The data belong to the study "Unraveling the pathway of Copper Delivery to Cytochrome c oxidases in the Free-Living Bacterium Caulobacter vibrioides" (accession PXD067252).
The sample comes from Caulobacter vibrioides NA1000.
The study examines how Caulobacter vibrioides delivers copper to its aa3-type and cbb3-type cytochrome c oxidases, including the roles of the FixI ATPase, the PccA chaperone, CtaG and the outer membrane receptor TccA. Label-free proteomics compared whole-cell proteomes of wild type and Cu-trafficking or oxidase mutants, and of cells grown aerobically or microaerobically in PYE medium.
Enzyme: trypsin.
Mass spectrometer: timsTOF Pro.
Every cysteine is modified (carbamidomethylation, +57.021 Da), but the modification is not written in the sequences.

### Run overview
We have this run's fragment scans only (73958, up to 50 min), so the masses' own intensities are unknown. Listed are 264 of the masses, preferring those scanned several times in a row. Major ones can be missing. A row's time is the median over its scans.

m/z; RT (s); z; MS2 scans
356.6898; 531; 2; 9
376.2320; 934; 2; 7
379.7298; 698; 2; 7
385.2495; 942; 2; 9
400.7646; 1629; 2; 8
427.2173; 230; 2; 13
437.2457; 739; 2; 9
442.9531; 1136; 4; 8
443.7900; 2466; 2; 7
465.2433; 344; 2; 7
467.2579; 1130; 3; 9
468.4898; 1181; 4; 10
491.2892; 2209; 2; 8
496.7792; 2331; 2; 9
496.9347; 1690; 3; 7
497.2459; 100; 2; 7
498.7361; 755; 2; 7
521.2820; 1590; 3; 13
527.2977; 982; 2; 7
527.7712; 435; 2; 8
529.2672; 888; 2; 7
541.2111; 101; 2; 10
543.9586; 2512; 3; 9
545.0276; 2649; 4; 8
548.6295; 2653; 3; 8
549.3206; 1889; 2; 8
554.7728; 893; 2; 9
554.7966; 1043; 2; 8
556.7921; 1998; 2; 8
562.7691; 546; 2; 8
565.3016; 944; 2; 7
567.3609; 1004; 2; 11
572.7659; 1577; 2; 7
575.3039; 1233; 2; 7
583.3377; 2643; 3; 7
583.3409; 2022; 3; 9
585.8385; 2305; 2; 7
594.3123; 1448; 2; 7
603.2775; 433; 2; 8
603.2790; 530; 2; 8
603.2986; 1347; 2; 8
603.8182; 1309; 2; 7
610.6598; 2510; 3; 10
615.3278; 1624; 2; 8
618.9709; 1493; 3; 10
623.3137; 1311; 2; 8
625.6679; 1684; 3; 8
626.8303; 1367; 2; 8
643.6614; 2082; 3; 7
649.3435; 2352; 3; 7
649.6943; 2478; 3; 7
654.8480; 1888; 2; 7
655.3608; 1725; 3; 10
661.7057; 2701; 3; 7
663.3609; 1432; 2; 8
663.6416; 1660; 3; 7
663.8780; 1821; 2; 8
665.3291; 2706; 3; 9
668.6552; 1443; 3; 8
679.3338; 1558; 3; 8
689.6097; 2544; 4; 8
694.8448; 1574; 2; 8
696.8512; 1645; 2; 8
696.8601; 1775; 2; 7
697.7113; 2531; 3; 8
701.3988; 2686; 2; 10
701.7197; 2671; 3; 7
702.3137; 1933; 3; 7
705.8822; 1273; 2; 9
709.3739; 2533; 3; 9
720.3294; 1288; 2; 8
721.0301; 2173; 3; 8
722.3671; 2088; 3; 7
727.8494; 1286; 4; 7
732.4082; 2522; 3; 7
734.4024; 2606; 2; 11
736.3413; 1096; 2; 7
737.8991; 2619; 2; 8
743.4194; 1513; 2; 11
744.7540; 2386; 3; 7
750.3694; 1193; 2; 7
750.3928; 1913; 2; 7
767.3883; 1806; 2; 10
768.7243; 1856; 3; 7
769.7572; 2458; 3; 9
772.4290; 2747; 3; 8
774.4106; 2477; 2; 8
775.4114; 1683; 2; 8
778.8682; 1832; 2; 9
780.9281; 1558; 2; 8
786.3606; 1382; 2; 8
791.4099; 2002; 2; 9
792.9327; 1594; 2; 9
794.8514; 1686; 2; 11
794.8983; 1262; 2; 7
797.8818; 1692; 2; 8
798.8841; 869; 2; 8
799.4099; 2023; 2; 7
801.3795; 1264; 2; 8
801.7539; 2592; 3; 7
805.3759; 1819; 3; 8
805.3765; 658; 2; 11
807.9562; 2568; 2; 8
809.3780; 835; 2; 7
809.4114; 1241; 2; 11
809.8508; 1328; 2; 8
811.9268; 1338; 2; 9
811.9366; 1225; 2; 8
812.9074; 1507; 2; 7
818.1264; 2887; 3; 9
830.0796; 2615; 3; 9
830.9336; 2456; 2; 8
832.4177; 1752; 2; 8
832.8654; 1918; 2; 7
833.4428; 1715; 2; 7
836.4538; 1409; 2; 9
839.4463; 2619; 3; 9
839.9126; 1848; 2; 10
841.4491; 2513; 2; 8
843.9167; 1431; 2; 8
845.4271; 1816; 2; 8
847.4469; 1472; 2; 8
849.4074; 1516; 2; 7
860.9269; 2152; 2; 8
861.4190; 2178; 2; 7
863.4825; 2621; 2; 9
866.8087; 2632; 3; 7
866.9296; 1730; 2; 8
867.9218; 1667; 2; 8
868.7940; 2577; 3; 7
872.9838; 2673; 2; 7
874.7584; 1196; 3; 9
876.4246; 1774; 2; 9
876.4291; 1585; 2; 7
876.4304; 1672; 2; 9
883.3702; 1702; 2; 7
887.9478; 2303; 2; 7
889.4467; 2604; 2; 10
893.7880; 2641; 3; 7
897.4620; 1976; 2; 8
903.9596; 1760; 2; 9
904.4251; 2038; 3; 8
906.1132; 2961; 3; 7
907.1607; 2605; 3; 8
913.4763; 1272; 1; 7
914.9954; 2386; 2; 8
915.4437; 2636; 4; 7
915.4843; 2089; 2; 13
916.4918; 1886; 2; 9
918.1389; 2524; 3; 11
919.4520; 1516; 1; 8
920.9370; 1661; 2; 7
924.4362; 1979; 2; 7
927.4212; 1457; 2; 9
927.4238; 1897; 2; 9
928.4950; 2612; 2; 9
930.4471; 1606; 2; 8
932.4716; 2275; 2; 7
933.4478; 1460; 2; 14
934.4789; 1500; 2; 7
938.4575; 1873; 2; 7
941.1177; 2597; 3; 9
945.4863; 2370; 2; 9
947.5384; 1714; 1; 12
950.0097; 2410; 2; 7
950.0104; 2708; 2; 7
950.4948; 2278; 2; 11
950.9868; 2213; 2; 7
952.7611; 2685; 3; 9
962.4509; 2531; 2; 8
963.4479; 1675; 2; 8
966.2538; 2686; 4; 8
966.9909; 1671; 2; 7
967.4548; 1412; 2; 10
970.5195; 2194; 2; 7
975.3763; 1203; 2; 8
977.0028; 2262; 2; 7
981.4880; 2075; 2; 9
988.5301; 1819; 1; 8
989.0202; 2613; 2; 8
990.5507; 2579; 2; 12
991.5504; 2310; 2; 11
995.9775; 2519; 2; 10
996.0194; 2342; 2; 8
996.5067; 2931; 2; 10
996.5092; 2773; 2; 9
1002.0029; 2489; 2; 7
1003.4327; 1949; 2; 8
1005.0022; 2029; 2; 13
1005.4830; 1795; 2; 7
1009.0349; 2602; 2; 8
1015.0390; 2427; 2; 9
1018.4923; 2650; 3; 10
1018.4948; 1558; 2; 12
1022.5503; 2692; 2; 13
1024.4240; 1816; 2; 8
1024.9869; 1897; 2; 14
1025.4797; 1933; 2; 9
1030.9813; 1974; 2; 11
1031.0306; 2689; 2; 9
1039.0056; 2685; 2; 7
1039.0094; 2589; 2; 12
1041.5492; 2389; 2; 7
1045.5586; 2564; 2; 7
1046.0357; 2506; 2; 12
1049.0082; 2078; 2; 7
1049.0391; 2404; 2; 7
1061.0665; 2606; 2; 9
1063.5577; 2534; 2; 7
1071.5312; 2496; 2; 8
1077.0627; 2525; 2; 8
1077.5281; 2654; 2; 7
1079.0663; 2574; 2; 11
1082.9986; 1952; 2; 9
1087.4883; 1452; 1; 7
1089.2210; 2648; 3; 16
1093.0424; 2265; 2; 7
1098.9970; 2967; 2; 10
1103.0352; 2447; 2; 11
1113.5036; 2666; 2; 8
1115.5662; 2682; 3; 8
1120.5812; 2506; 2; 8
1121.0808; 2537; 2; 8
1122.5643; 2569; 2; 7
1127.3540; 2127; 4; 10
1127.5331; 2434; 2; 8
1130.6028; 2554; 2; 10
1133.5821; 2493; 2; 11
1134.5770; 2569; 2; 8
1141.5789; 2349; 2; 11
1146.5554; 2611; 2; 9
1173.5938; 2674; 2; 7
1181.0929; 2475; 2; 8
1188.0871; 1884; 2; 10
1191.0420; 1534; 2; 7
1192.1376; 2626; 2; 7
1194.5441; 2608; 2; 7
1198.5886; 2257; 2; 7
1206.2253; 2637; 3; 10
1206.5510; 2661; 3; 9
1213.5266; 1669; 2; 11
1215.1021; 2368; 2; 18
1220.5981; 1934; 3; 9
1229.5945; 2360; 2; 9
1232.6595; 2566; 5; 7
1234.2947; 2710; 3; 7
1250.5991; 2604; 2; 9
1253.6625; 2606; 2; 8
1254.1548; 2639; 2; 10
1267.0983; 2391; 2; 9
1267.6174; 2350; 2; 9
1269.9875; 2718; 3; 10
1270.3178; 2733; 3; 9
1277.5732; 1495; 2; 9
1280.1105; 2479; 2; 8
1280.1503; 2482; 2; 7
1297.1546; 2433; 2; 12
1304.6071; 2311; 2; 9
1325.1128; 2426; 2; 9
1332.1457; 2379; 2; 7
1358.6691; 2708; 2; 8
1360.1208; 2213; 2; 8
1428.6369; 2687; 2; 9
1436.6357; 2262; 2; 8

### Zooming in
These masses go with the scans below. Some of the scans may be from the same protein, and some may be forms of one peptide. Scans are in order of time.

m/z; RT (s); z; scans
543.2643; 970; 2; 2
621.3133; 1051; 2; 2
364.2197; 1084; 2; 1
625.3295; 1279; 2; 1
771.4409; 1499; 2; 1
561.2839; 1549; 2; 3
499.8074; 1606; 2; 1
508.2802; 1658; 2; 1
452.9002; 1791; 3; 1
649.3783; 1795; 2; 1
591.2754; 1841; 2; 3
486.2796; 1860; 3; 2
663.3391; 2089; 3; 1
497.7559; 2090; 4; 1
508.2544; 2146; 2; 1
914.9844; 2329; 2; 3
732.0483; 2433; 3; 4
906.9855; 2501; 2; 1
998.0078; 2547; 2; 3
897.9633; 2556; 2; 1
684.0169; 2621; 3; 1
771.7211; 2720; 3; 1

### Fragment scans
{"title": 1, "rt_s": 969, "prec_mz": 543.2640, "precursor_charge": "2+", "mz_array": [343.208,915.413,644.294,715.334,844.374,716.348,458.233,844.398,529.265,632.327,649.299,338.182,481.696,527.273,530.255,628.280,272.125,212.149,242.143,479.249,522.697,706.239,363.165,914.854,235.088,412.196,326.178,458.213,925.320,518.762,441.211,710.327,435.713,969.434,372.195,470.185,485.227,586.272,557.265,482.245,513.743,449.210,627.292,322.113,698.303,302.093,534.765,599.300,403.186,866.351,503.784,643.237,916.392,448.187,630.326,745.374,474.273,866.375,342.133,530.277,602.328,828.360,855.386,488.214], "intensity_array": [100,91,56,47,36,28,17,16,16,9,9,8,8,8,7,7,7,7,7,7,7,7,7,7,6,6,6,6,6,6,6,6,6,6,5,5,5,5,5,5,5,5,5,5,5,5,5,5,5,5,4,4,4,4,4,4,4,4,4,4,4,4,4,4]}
Peak labels: y3 +PAR 343.208; y4 +D 458.233; y5 +A 529.265; y6 +D 644.294; y7 +A 715.334; y8 +E 844.374; y9 +A 915.413; y9^2 458.213; y3-NH3 326.178; y4-NH3 441.211; y7-NH3 698.303; y9-H2O^2 449.210; int AEA 272.125
Proposed peptide: AVAEADADPAR - 0.99

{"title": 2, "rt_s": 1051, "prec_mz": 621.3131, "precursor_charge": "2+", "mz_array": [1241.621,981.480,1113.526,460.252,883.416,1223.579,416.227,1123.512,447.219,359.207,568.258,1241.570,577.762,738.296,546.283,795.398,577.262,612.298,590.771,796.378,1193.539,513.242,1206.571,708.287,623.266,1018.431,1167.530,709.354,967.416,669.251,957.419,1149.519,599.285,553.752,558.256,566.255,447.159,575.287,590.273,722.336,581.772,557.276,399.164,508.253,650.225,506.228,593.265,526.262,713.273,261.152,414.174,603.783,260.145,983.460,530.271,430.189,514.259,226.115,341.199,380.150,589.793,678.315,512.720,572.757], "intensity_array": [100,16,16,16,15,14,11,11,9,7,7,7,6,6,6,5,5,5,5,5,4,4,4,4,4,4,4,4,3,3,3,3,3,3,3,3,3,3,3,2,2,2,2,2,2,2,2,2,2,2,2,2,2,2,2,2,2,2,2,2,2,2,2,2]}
Peak labels: y2 +NK 261.152; y4 +GE 447.219; y5 +V 546.283; y6 +Y 709.354; y7 +S 796.378; y8 +S 883.416; y10 +MV 1113.526; y10^2 557.276; b2 +KM 260.145; b3 +V 359.207; b7 795.398; b9 +GE 981.480; y4-NH3 430.189; b3-H2O 341.199; b6-H2O 678.315; parent-H2O^2 612.298; parent 1241.621
Proposed peptide: KMVSSYVGENK - 0.99

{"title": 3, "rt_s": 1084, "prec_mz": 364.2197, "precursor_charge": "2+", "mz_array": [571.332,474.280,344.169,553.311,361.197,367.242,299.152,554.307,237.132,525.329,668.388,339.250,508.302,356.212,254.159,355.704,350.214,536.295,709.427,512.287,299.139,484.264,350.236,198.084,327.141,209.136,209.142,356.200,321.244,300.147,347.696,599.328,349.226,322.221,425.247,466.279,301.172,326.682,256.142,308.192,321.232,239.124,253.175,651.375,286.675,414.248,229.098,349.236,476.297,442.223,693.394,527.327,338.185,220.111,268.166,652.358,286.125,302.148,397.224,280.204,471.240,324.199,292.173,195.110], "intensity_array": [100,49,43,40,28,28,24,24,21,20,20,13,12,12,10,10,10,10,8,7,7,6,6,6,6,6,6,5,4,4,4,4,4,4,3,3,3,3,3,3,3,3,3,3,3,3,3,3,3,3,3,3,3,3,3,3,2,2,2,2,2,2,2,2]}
Peak labels: y4-NH3 425.247; b3-H2O 268.166; parent-NH3^2 355.704
Proposed peptide: ALTPTPK - 0.25; anything else - 0.75

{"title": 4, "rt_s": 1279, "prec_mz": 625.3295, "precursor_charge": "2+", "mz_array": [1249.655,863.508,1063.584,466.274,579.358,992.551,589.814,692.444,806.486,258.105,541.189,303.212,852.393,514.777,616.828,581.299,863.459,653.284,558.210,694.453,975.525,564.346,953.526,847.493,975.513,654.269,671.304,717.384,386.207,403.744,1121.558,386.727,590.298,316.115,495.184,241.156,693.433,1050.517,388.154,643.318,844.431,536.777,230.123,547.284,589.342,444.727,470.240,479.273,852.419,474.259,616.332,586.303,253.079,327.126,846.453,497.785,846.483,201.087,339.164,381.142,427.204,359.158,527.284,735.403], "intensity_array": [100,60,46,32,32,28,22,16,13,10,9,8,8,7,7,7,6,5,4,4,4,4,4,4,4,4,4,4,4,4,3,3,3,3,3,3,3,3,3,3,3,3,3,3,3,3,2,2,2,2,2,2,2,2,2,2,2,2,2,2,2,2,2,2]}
Peak labels: y2 +RK 303.212; y3 +Y 466.274; y4 +I 579.358; y5 +L 692.444; y6 +N 806.486; y6^2 403.744; y7 +G 863.508; y8 +E 992.551; y9 +A 1063.584; y10^2 +D 589.814; b3 +ADA 258.105; b6 +EGN 558.210; b7 +L 671.304; y7-NH3 846.483; y8-NH3 975.525; y10-NH3^2 581.299; b6-NH3 541.189; b7-H2O 653.284; b7-NH3 654.269; parent-H2O^2 616.332; parent 1249.655; int AE 201.087; int DAE 316.115
Proposed peptide: ADAEGNLIYRK - 0.99

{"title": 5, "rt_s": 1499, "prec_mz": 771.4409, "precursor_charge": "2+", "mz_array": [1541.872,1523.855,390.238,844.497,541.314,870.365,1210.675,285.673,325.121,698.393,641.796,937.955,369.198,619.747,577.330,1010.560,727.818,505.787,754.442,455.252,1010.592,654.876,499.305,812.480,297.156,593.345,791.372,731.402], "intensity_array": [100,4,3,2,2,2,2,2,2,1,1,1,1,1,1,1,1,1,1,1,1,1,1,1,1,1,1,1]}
Peak labels: y4 390.238; y8 731.402; y9 +L 844.497; b4 499.305; b6 +AQ 698.393; b9 +LAQ 1010.560; b9^2 505.787; b10^2 +A 541.314; b13^2 +AGV 654.876; y12-H2O^2 577.330
Proposed peptide: RLTQAQLAQAAGVSK - 0.90

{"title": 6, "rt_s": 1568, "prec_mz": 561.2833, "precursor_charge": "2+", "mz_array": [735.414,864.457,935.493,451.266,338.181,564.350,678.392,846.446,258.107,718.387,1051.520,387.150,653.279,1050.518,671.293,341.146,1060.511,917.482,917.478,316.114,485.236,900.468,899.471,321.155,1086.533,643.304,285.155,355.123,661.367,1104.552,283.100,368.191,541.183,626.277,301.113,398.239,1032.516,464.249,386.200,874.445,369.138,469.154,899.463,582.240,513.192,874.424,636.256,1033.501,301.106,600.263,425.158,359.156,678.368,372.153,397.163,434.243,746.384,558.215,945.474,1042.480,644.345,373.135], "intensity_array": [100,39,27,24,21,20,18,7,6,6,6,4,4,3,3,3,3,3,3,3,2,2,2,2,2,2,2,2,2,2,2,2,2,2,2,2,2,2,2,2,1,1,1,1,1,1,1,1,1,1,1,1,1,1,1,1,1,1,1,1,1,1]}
Compared with scan 4, the neutral mass is about 128.09 Da lighter. The peaks in common include that scan's b3, b6 and b7. Shifted by that mass: that scan's y3 to 338.181 (y2 here), y4 to 451.266 (y3 here), y5 to 564.350 (y4 here), y6 to 678.392 (y5 here), y7 to 735.414 (y6 here).
Peak labels: y2 +YR 338.181; y3 +I 451.266; y4 +L 564.350; y5 +N 678.392; y6 +G 735.414; y7 +E 864.457; y8 +A 935.493; y9 +D 1050.518; b3 +ADA 258.107; b4 +E 387.150; b6 +GN 558.215; b7 +L 671.293; y2-NH3 321.155; y3-NH3 434.243; y5-NH3 661.367; y6-NH3 718.387; y7-H2O 846.446; y8-H2O 917.482; y9-H2O 1032.516; y9-NH3 1033.501; b4-H2O 369.138; b6-NH3 541.183; a4 359.156; a7 643.304; int GNL 285.155; int EGN 301.113; int DAE 316.114; int AEGN 372.153; int DAEG 373.135; int GNLI 398.239
Proposed peptide: ADAEGNLIYR - 0.99

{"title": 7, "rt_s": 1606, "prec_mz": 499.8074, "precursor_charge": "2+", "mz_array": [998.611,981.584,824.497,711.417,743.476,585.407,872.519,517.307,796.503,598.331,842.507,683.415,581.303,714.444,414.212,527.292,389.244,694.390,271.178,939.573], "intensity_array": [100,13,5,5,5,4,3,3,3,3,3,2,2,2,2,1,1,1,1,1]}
Peak labels: y5 585.407; y6 +E 714.444; y7 +Q 842.507; b3 +RQE 414.212; b4 +I 527.292; b5 +A 598.331; b6 +L 711.417; b7 +L 824.497; y2-NH3 271.178; b5-NH3 581.303; b6-NH3 694.390; a6 683.415; a7 796.503; parent 998.611
Proposed peptide: RQEIALLR - 0.99

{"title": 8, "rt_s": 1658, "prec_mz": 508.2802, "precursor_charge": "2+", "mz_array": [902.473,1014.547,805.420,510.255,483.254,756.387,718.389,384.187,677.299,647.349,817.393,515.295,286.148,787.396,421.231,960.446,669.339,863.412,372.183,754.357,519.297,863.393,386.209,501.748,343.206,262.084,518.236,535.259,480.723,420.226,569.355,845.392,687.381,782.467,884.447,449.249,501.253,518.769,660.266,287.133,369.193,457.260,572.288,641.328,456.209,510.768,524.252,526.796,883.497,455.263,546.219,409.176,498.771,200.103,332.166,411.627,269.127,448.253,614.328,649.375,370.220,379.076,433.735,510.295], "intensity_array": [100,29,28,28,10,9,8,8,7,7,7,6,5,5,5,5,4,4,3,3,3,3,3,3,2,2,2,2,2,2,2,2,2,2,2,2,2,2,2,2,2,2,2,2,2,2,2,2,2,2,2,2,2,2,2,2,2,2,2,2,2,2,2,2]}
Peak labels: y3 +WSK 420.226; y4 +V 519.297; y5 +Q 647.349; y6 +A 718.389; y7 +S 805.420; y8 +P 902.473; int AQ 200.103; int SAQ-H2O 269.127; int SAQ 287.133; int PSAQ 384.187; int PSAQV 483.254; int PSAQVW 669.339
Proposed peptide: IPSAQVWSK - 0.99

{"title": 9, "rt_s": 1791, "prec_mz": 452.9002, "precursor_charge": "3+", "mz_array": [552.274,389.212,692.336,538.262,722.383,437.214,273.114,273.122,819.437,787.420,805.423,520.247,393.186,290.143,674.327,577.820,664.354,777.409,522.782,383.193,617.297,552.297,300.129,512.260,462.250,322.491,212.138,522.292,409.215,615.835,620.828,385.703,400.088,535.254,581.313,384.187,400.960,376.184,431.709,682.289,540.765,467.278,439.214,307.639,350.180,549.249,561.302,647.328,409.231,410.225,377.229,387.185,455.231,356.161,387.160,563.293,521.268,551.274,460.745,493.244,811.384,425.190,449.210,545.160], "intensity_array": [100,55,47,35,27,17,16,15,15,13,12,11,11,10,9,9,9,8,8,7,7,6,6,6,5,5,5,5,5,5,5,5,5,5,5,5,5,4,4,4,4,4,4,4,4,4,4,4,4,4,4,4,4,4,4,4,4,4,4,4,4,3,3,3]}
Peak labels: y2 +DR 290.143; y3 +V 389.212; y4 +Y 552.274; y6 +GI 722.383; y7 +P 819.437; y7^2 410.225; y8^2 +T 460.745; b4 437.214; b5 +T 538.262; b7 +PG 692.336; b8 +I 805.423; y2-NH3 273.122; y4-NH3 535.254; b5-H2O 520.247; b6-H2O 617.297; b7-H2O 674.327; b8-H2O 787.420; int HTPG 393.186
Proposed peptide: DAIHTPGIYVDR - 0.99

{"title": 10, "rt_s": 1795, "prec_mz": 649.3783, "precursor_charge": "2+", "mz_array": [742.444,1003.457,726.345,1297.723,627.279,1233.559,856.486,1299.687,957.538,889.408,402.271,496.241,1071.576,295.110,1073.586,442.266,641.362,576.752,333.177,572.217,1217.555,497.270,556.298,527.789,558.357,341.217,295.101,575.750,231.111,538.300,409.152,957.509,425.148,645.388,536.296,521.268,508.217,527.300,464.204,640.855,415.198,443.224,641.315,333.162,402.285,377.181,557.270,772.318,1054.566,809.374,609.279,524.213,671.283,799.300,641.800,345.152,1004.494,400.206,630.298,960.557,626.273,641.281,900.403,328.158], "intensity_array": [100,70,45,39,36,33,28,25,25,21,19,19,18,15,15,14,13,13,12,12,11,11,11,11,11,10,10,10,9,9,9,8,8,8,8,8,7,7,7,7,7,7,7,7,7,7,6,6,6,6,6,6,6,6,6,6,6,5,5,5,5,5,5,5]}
Peak labels: y4 402.271; y6 +GV 558.357; y7 +S 645.388; y8 +P 742.444; y9 +N 856.486; y10 +T 957.538; y11 +N 1071.576; y11^2 536.296; b3 +LLN 341.217; b4 +T 442.266; b5 +N 556.298; y11-NH3 1054.566; y11-NH3^2 527.789; b5-H2O 538.300; parent-NH3^2 640.855; int LNTN 443.224; int PSGVGV 497.270
Proposed peptide: LLNTNPSGVGVVK - 0.99
Probable co-eluting peptide: FM[Oxidation]NYVMYEGK, 2+, precursor 649.28. Ions: b2 295.110; y3 333.177; b3 409.152; y4 496.241; b4 572.217; y5 627.279; b5 671.283; y6 726.345; y7 889.408; y8 1003.457

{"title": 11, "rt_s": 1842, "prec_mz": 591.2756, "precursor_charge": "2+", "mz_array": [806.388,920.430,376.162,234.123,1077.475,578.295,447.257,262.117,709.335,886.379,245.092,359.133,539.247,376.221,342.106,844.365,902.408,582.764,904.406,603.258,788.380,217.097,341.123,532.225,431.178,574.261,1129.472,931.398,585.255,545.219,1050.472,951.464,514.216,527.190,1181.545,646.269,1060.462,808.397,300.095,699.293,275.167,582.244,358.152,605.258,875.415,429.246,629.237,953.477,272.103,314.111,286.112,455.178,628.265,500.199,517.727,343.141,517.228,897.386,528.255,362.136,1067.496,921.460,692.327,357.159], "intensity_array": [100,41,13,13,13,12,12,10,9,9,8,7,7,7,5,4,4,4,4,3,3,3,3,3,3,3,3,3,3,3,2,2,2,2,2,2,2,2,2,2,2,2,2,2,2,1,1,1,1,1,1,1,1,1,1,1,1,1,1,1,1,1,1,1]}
Peak labels: y3 +AGK 275.167; y4 +T 376.221; y5 +A 447.257; y6 +M 578.295; y7 +M 709.335; y8 +P 806.388; y9 +N 920.430; y10 +F 1067.496; b2 +NF 262.117; b3 +N 376.162; y5-H2O 429.246; y8-H2O 788.380; y9-H2O 902.408; y10-NH3 1050.472; b2-NH3 245.092; b3-H2O 358.152; b3-NH3 359.133; a2 234.123; parent-NH3^2 582.764; parent 1181.545; int NPM 343.141; int PMMA 431.178; int PMMAT 532.225; int PMMATA 603.258
Proposed peptide: NFNPMMATAGK - 0.99

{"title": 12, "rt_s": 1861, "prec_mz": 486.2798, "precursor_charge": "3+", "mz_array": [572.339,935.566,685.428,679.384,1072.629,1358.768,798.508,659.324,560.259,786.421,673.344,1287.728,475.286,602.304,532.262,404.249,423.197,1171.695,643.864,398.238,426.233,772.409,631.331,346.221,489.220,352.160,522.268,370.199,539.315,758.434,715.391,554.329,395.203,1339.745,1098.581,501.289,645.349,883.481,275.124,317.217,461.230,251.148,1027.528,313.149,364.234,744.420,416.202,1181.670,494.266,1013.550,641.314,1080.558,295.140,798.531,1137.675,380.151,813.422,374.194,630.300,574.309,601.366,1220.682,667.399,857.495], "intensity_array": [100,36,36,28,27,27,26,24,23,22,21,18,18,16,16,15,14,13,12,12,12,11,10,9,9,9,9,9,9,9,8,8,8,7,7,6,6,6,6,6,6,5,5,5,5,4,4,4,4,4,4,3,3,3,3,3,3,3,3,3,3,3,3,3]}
Peak labels: y3 +GLK 317.217; y4 +S 404.249; y5 +A 475.286; y6 +P 572.339; y7 +L 685.428; y8 +L 798.508; y9 +H 935.566; y10 +H 1072.629; y11 +V 1171.695; y12^2 +D 643.864; y13^2 +A 679.384; b5 522.268; b6 +H 659.324; b7 +L 772.409; y6-H2O 554.329; y13-H2O 1339.745; b6-H2O 641.314; a6 631.331; int HL 251.148; int HH 275.124; int PASG 313.149; int DVH 352.160; int HLL 364.234; int VHH 374.194; int ADVH 423.197; int PASGL 426.233; int DVHH 489.220; int HHLL 501.289
Proposed peptide: VADVHHLLPASGLK - 0.99

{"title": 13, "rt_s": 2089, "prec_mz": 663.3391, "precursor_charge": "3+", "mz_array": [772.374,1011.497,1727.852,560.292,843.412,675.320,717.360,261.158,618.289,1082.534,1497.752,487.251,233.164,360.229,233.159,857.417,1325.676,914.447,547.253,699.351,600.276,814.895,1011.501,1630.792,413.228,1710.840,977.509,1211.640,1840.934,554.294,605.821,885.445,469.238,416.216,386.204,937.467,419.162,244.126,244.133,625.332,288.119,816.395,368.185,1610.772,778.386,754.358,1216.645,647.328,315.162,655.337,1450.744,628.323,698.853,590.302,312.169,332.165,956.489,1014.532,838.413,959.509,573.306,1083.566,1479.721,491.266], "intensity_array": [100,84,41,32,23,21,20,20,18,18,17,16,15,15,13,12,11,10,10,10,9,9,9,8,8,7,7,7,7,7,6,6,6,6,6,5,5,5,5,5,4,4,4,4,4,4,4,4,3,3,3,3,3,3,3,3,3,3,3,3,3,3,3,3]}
Peak labels: y3 +THR 413.228; y4 +F 560.292; y5 +D 675.320; y6 +P 772.374; y7 +A 843.412; y8 +A 914.447; y9 +P 1011.501; y10 +A 1082.534; y11^2 +K 605.821; y12 +D 1325.676; y13^2 +A 698.853; y14 +T 1497.752; y15^2 +M 814.895; y16 +V 1727.852; y17 +L 1840.934; b2 +FL 261.158; b3 +V 360.229; b4 +M 491.266; b7 +TAD 778.386; b9 +KA 977.509; b11^2 +PA 573.306; b12 +A 1216.645; y6-H2O 754.358; y14-H2O 1479.721; y15-H2O 1610.772; y16-NH3 1710.840; b9-H2O 959.509; a2 233.164; int TAD 288.119; int VMT 332.165; int ADKA 386.204; int TADK 416.216; int MTAD 419.162
Proposed peptide: FLVMTADKAPAAPDFTHR - 0.99

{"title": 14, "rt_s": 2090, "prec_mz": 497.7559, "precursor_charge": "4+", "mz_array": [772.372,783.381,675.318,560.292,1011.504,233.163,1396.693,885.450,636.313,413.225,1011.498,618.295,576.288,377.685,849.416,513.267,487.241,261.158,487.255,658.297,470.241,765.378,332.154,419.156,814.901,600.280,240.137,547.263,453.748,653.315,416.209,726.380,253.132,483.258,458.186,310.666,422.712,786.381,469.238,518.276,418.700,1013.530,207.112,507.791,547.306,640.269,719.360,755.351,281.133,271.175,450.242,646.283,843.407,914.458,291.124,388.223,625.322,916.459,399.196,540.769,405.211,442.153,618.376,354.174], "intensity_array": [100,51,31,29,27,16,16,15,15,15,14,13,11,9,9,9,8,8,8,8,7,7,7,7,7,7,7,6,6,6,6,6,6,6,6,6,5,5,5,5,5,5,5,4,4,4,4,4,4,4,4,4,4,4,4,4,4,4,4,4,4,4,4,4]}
Same neutral mass as scan 13, in a different charge state and at about the same time. Shared peaks include scan 13's y3, y4, y5, y6, y7, y8, y9 and y15^2.
Peak labels: y3 +THR 413.225; y4 +F 560.292; y5 +D 675.318; y6 +P 772.372; y7 +A 843.407; y8 +A 914.458; y9 +P 1011.498; y13 1396.693; y15^2 +MT 814.901; b2 +FL 261.158; y5-NH3 658.297; y6-NH3 755.351; y6-H2O^2 377.685; a2 233.163; int MTAD 419.156
Proposed peptide: FLVMTADKAPAAPDFTHR - 0.99

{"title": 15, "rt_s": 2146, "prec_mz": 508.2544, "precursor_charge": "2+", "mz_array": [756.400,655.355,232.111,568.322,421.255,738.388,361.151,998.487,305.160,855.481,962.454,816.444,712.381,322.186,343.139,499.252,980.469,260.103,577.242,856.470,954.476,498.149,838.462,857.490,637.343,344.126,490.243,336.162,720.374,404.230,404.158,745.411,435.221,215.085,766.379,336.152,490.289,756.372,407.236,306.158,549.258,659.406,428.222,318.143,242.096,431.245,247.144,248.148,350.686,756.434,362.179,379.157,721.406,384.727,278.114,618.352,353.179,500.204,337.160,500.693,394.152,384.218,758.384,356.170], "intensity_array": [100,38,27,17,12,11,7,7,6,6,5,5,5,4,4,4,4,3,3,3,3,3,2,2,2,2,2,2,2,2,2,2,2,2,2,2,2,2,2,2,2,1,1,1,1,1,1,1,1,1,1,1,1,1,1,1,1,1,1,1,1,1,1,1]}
Peak labels: y2 +FR 322.186; y3 +V 421.255; y4 +F 568.322; y5 +S 655.355; y6 +T 756.400; y7 +V 855.481; b2 +CV 260.103; b3 +T 361.151; y2-NH3 305.160; y3-NH3 404.230; y5-H2O 637.343; y6-H2O 738.388; b2-H2O 242.096; b3-H2O 343.139; b5-H2O 577.242; a2 232.111; parent-H2O^2 499.252; int FV 247.144; int TSF-H2O 318.143; int TSF 336.152; int VTSF 435.221
Proposed peptide: CVTSFVFR - 0.99

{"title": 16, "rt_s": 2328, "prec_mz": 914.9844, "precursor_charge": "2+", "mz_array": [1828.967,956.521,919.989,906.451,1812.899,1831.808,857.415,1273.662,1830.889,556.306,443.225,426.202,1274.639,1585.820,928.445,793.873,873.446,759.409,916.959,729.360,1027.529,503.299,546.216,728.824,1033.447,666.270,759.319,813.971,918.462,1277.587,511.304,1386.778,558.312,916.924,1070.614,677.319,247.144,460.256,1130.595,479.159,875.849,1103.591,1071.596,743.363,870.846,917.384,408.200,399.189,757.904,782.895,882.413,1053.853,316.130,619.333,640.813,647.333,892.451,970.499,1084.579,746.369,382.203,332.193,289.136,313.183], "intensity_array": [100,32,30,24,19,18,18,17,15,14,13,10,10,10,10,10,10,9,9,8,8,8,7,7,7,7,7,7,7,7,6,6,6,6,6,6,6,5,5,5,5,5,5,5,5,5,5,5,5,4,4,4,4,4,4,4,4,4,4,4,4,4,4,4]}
Peak labels: y5 503.299; y7 +EN 746.369; y9 +PI 956.521; y12 +GM[Oxidation]I 1273.662; y14^2 +QL 757.904; y15 +A 1585.820; b5 443.225; b6 +L 556.306; b9 +GM[Oxidation]I 873.446; b10 +P 970.499; y7-NH3 729.360; b5-NH3 426.202
Proposed peptide: SGVAQLGM[Oxidation]IPIENSIAGR - 0.90

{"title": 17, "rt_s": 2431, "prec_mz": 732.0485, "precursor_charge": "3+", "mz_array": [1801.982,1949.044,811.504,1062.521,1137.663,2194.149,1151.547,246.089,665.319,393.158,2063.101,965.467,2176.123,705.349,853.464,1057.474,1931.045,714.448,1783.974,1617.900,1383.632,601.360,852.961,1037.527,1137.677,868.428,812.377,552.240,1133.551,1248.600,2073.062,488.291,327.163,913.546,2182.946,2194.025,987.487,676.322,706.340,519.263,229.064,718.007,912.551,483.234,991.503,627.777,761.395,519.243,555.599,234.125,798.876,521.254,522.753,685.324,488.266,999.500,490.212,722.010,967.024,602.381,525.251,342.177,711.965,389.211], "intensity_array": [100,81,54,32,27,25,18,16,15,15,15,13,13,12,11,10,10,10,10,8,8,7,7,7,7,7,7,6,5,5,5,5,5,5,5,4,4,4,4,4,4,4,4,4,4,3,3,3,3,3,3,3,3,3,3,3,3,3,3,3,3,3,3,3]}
Peak labels: y3 +VDR 389.211; y4 +V 488.291; y5 +L 601.360; y6 +L 714.448; y7 +P 811.504; y8 +T 912.551; y10 +PQ 1137.663; y14 1617.900; y15^2 +S 852.961; y16 +P 1801.982; y17 +F 1949.044; y18 +N 2063.101; b2 +MN 246.089; b3 +F 393.158; b4 +P 490.212; b9 1057.474; b12 +PQT 1383.632; y16-H2O 1783.974; y17-H2O 1931.045; b2-NH3 229.064; int PQT 327.163; int PSTEH 552.240; int PSTEHL 665.319; y15^2 iso1 853.464
Proposed peptide: MNFPSTEHLPQTPLLVVDR - 0.99

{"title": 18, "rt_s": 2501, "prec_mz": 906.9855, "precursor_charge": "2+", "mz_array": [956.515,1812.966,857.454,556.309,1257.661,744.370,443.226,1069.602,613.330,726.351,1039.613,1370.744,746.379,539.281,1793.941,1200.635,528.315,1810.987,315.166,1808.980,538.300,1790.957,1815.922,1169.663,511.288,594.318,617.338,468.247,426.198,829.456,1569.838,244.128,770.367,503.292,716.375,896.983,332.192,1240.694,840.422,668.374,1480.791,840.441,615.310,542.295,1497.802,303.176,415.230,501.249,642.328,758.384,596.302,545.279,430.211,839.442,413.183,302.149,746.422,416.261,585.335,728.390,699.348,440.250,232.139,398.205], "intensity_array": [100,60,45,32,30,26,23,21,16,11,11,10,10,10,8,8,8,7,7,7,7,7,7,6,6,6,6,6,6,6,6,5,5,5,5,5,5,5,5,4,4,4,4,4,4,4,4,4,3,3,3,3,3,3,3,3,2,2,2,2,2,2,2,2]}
Relative to scan 16, the neutral mass is about 16.00 Da lighter. The peaks in common include that scan's b5, b6, y5, y7 and y9. Shifted by that mass: scan 16's b9 to 857.454, y12 to 1257.661, y15 to 1569.838.
Peak labels: y2 +GR 232.139; y3 +A 303.176; y4 +I 416.261; y5 +S 503.292; y6 +N 617.338; y7 +E 746.379; y9 +PI 956.515; y10 +I 1069.602; y11 +M 1200.635; y12 +G 1257.661; y13 +L 1370.744; y15 +AQ 1569.838; b3 +SGV 244.128; b4 +A 315.166; b5 +Q 443.226; b6 +L 556.309; b7 +G 613.330; b8 +M 744.370; b9 +I 857.454; y14-H2O 1480.791; b5-NH3 426.198; b6-H2O 538.300; b6-NH3 539.281; b7-NH3 596.302; b9-H2O 839.442; b9-NH3 840.422; a5 415.230; a6 528.315; a7 585.335; a8 716.375; a9 829.456; parent 1812.966; int QLGM 430.211
Proposed peptide: SGVAQLGMIPIENSIAGR - 0.99

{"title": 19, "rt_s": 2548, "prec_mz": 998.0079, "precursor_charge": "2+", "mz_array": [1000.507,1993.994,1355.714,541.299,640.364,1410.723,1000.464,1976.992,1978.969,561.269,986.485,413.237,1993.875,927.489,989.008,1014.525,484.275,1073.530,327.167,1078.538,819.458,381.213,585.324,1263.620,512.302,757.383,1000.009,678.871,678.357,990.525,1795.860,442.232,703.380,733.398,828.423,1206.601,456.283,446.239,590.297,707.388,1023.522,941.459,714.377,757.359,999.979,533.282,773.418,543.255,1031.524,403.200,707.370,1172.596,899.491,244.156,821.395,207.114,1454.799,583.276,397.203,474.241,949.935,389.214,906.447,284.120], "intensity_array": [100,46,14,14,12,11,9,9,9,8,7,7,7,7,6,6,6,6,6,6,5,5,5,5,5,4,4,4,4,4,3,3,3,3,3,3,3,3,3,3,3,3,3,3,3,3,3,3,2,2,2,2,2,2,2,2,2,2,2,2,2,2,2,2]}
Peak labels: y3 +YAK 381.213; y7 819.458; y10 +SGD 1078.538; y11 +Q 1206.601; y12 +G 1263.620; b5 484.275; b6 +T 585.324; b7-H2O 714.377; b10-H2O 986.485; a5 456.283; parent-H2O^2 989.008
Proposed peptide: ALGLETFGQSGDLPDLYAK - 0.90
Probable co-eluting peptide: VQVDVVPPPGFSSDLPTLK, 2+, precursor 998.04. Ions: b4 442.232; b5 541.299; b6 640.364; y13 1355.714

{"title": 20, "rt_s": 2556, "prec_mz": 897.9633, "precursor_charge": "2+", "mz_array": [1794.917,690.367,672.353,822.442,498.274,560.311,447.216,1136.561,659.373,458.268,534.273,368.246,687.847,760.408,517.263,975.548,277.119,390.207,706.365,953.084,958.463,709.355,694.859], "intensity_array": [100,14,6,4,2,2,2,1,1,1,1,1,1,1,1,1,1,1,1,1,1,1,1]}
Peak labels: y5 690.367; y9 1136.561; b2 +FE 277.119; b3 +I 390.207; b5 +LG 560.311; b6 +V 659.373; b7 +Y 822.442; y5-H2O 672.353; y12-NH3^2 694.859; parent 1794.917
Proposed peptide: FEILGVYPADPFRDR - 0.90

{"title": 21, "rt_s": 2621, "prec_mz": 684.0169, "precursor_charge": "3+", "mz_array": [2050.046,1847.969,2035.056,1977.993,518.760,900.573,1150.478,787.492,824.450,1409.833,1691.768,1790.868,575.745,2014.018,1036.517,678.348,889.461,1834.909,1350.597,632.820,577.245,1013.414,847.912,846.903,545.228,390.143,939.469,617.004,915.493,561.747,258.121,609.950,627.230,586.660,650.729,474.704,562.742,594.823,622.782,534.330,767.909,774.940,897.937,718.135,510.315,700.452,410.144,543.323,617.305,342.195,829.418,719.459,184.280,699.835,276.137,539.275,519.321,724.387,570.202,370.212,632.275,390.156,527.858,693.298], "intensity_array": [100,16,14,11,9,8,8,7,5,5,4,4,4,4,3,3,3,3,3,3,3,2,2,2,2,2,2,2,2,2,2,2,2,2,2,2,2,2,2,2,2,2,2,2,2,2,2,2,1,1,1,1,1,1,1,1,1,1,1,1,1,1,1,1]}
Peak labels: y6 700.452; y7 +S 787.492; y8 +L 900.573; y9^2 +H 519.321; y13 1409.833; y17 1847.969; b10 1013.414; b11 +H 1150.478; b11^2 575.745; b12^2 +L 632.275; b13 +S 1350.597; b16 +LID 1691.768; b17 +V 1790.868; y9-H2O^2 510.315; y17-H2O^2 915.493; parent-NH3^3 678.348; parent 2050.046
Proposed peptide: AMGDEHGMIAHLSLIDVLK - 0.90

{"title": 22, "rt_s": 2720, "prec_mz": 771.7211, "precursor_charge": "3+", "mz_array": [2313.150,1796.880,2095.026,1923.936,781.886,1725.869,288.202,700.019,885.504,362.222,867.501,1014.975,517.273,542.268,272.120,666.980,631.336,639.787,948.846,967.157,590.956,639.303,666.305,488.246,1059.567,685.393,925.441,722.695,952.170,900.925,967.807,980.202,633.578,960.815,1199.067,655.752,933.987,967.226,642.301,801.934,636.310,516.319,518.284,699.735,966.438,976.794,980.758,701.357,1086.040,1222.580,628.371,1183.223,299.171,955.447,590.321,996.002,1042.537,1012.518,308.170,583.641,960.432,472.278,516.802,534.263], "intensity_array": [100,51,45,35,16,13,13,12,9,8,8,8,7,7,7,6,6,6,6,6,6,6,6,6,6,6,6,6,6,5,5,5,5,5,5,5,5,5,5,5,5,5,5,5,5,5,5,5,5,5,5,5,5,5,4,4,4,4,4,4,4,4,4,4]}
Peak labels: y2 +LR 288.202; y4 +LD 516.319; y5 +D 631.336; y13^2 781.886; y14 +Y 1725.869; y15 +A 1796.880; y18 +GLQ 2095.026; y19^3 +A 722.695; b5 517.273; int GLQ 299.171; int LGH 308.170
Proposed peptide: FAGLQAYLGHLQHMDDLDLR - 0.90

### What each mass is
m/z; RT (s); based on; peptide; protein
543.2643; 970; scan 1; AVAEADADPAR; Alanine racemase (A0A0H3CCM6)
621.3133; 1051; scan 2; KMVSSYVGENK; Succinyl-CoA:3-ketoacid-coenzyme A transferase subunit A (A0A0H3C5D7)
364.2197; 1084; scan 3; ALTPTPK (only a guess); Capsular polysaccharide biosynthesis protein (A0A0H3C7I7), if the peptide is right
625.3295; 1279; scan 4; ADAEGNLIYRK; Succinyl-CoA:3-ketoacid-coenzyme A transferase subunit A (A0A0H3C5D7)
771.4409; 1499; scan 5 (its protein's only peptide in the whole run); RLTQAQLAQAAGVSK; HTH cro/C1-type domain-containing protein (A0A0H3CAW1) (rests on one peptide)
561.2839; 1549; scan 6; ADAEGNLIYR; Succinyl-CoA:3-ketoacid-coenzyme A transferase subunit A (A0A0H3C5D7)
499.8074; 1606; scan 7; RQEIALLR; Pyruvate dehydrogenase E1 component (A0A0H3C7Q0)
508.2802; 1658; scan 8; IPSAQVWSK; Pyruvate dehydrogenase E1 component (A0A0H3C7Q0)
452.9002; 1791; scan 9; DAIHTPGIYVDR; Succinyl-CoA:3-ketoacid-coenzyme A transferase subunit A (A0A0H3C5D7)
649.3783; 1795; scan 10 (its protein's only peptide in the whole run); LLNTNPSGVGVVK; Uncharacterized protein (A0A0H3CAB0) (rests on one peptide)
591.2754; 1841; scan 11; NFNPMMATAGK; Succinyl-CoA:3-ketoacid-coenzyme A transferase subunit A (A0A0H3C5D7)
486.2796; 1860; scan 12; VADVHHLLPASGLK; prephenate dehydratase (A0A0H3CAK0)
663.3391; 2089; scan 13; FLVMTADKAPAAPDFTHR; prephenate dehydratase (A0A0H3CAK0)
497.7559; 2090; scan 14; FLVMTADKAPAAPDFTHR; prephenate dehydratase (A0A0H3CAK0)
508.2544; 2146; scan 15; CVTSFVFR; prephenate dehydratase (A0A0H3CAK0)
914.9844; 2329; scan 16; SGVAQLGM[Oxidation]IPIENSIAGR; prephenate dehydratase (A0A0H3CAK0)
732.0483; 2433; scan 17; MNFPSTEHLPQTPLLVVDR; Alanine racemase (A0A0H3CCM6)
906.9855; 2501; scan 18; SGVAQLGMIPIENSIAGR; prephenate dehydratase (A0A0H3CAK0)
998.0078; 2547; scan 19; ALGLETFGQSGDLPDLYAK; Pyruvate dehydrogenase E1 component (A0A0H3C7Q0)
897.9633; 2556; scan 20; FEILGVYPADPFRDR; prephenate dehydratase (A0A0H3CAK0)
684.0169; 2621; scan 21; AMGDEHGMIAHLSLIDVLK; Alanine racemase (A0A0H3CCM6)
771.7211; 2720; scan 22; FAGLQAYLGHLQHMDDLDLR; Alanine racemase (A0A0H3CCM6)

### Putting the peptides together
- Scans 1, 17, 21 and 22: 4 peptides of Alanine racemase (CCNA_03204, A0A0H3CCM6). These scans cover residues 6-24, 171-190, 312-330 and 342-352 of its 402 residues.
- Scans 2, 4, 6, 9 and 11: 5 peptides of Succinyl-CoA:3-ketoacid-coenzyme A transferase subunit A (CCNA_00206, A0A0H3C5D7). These scans cover residues 74-84, 161-171, 175-185 and 203-214 of its 236 residues.
- Scans 7, 8 and 19: 3 peptides of Pyruvate dehydrogenase E1 component (CCNA_01263, A0A0H3C7Q0). These scans cover residues 10-17, 481-489 and 749-767 of its 784 residues.
- Scans 12, 13, 14, 15, 16, 18 and 20: 5 peptides of prephenate dehydratase (CCNA_03028, A0A0H3CAK0). These scans cover residues 45-76, 176-201 and 267-281 of its 283 residues.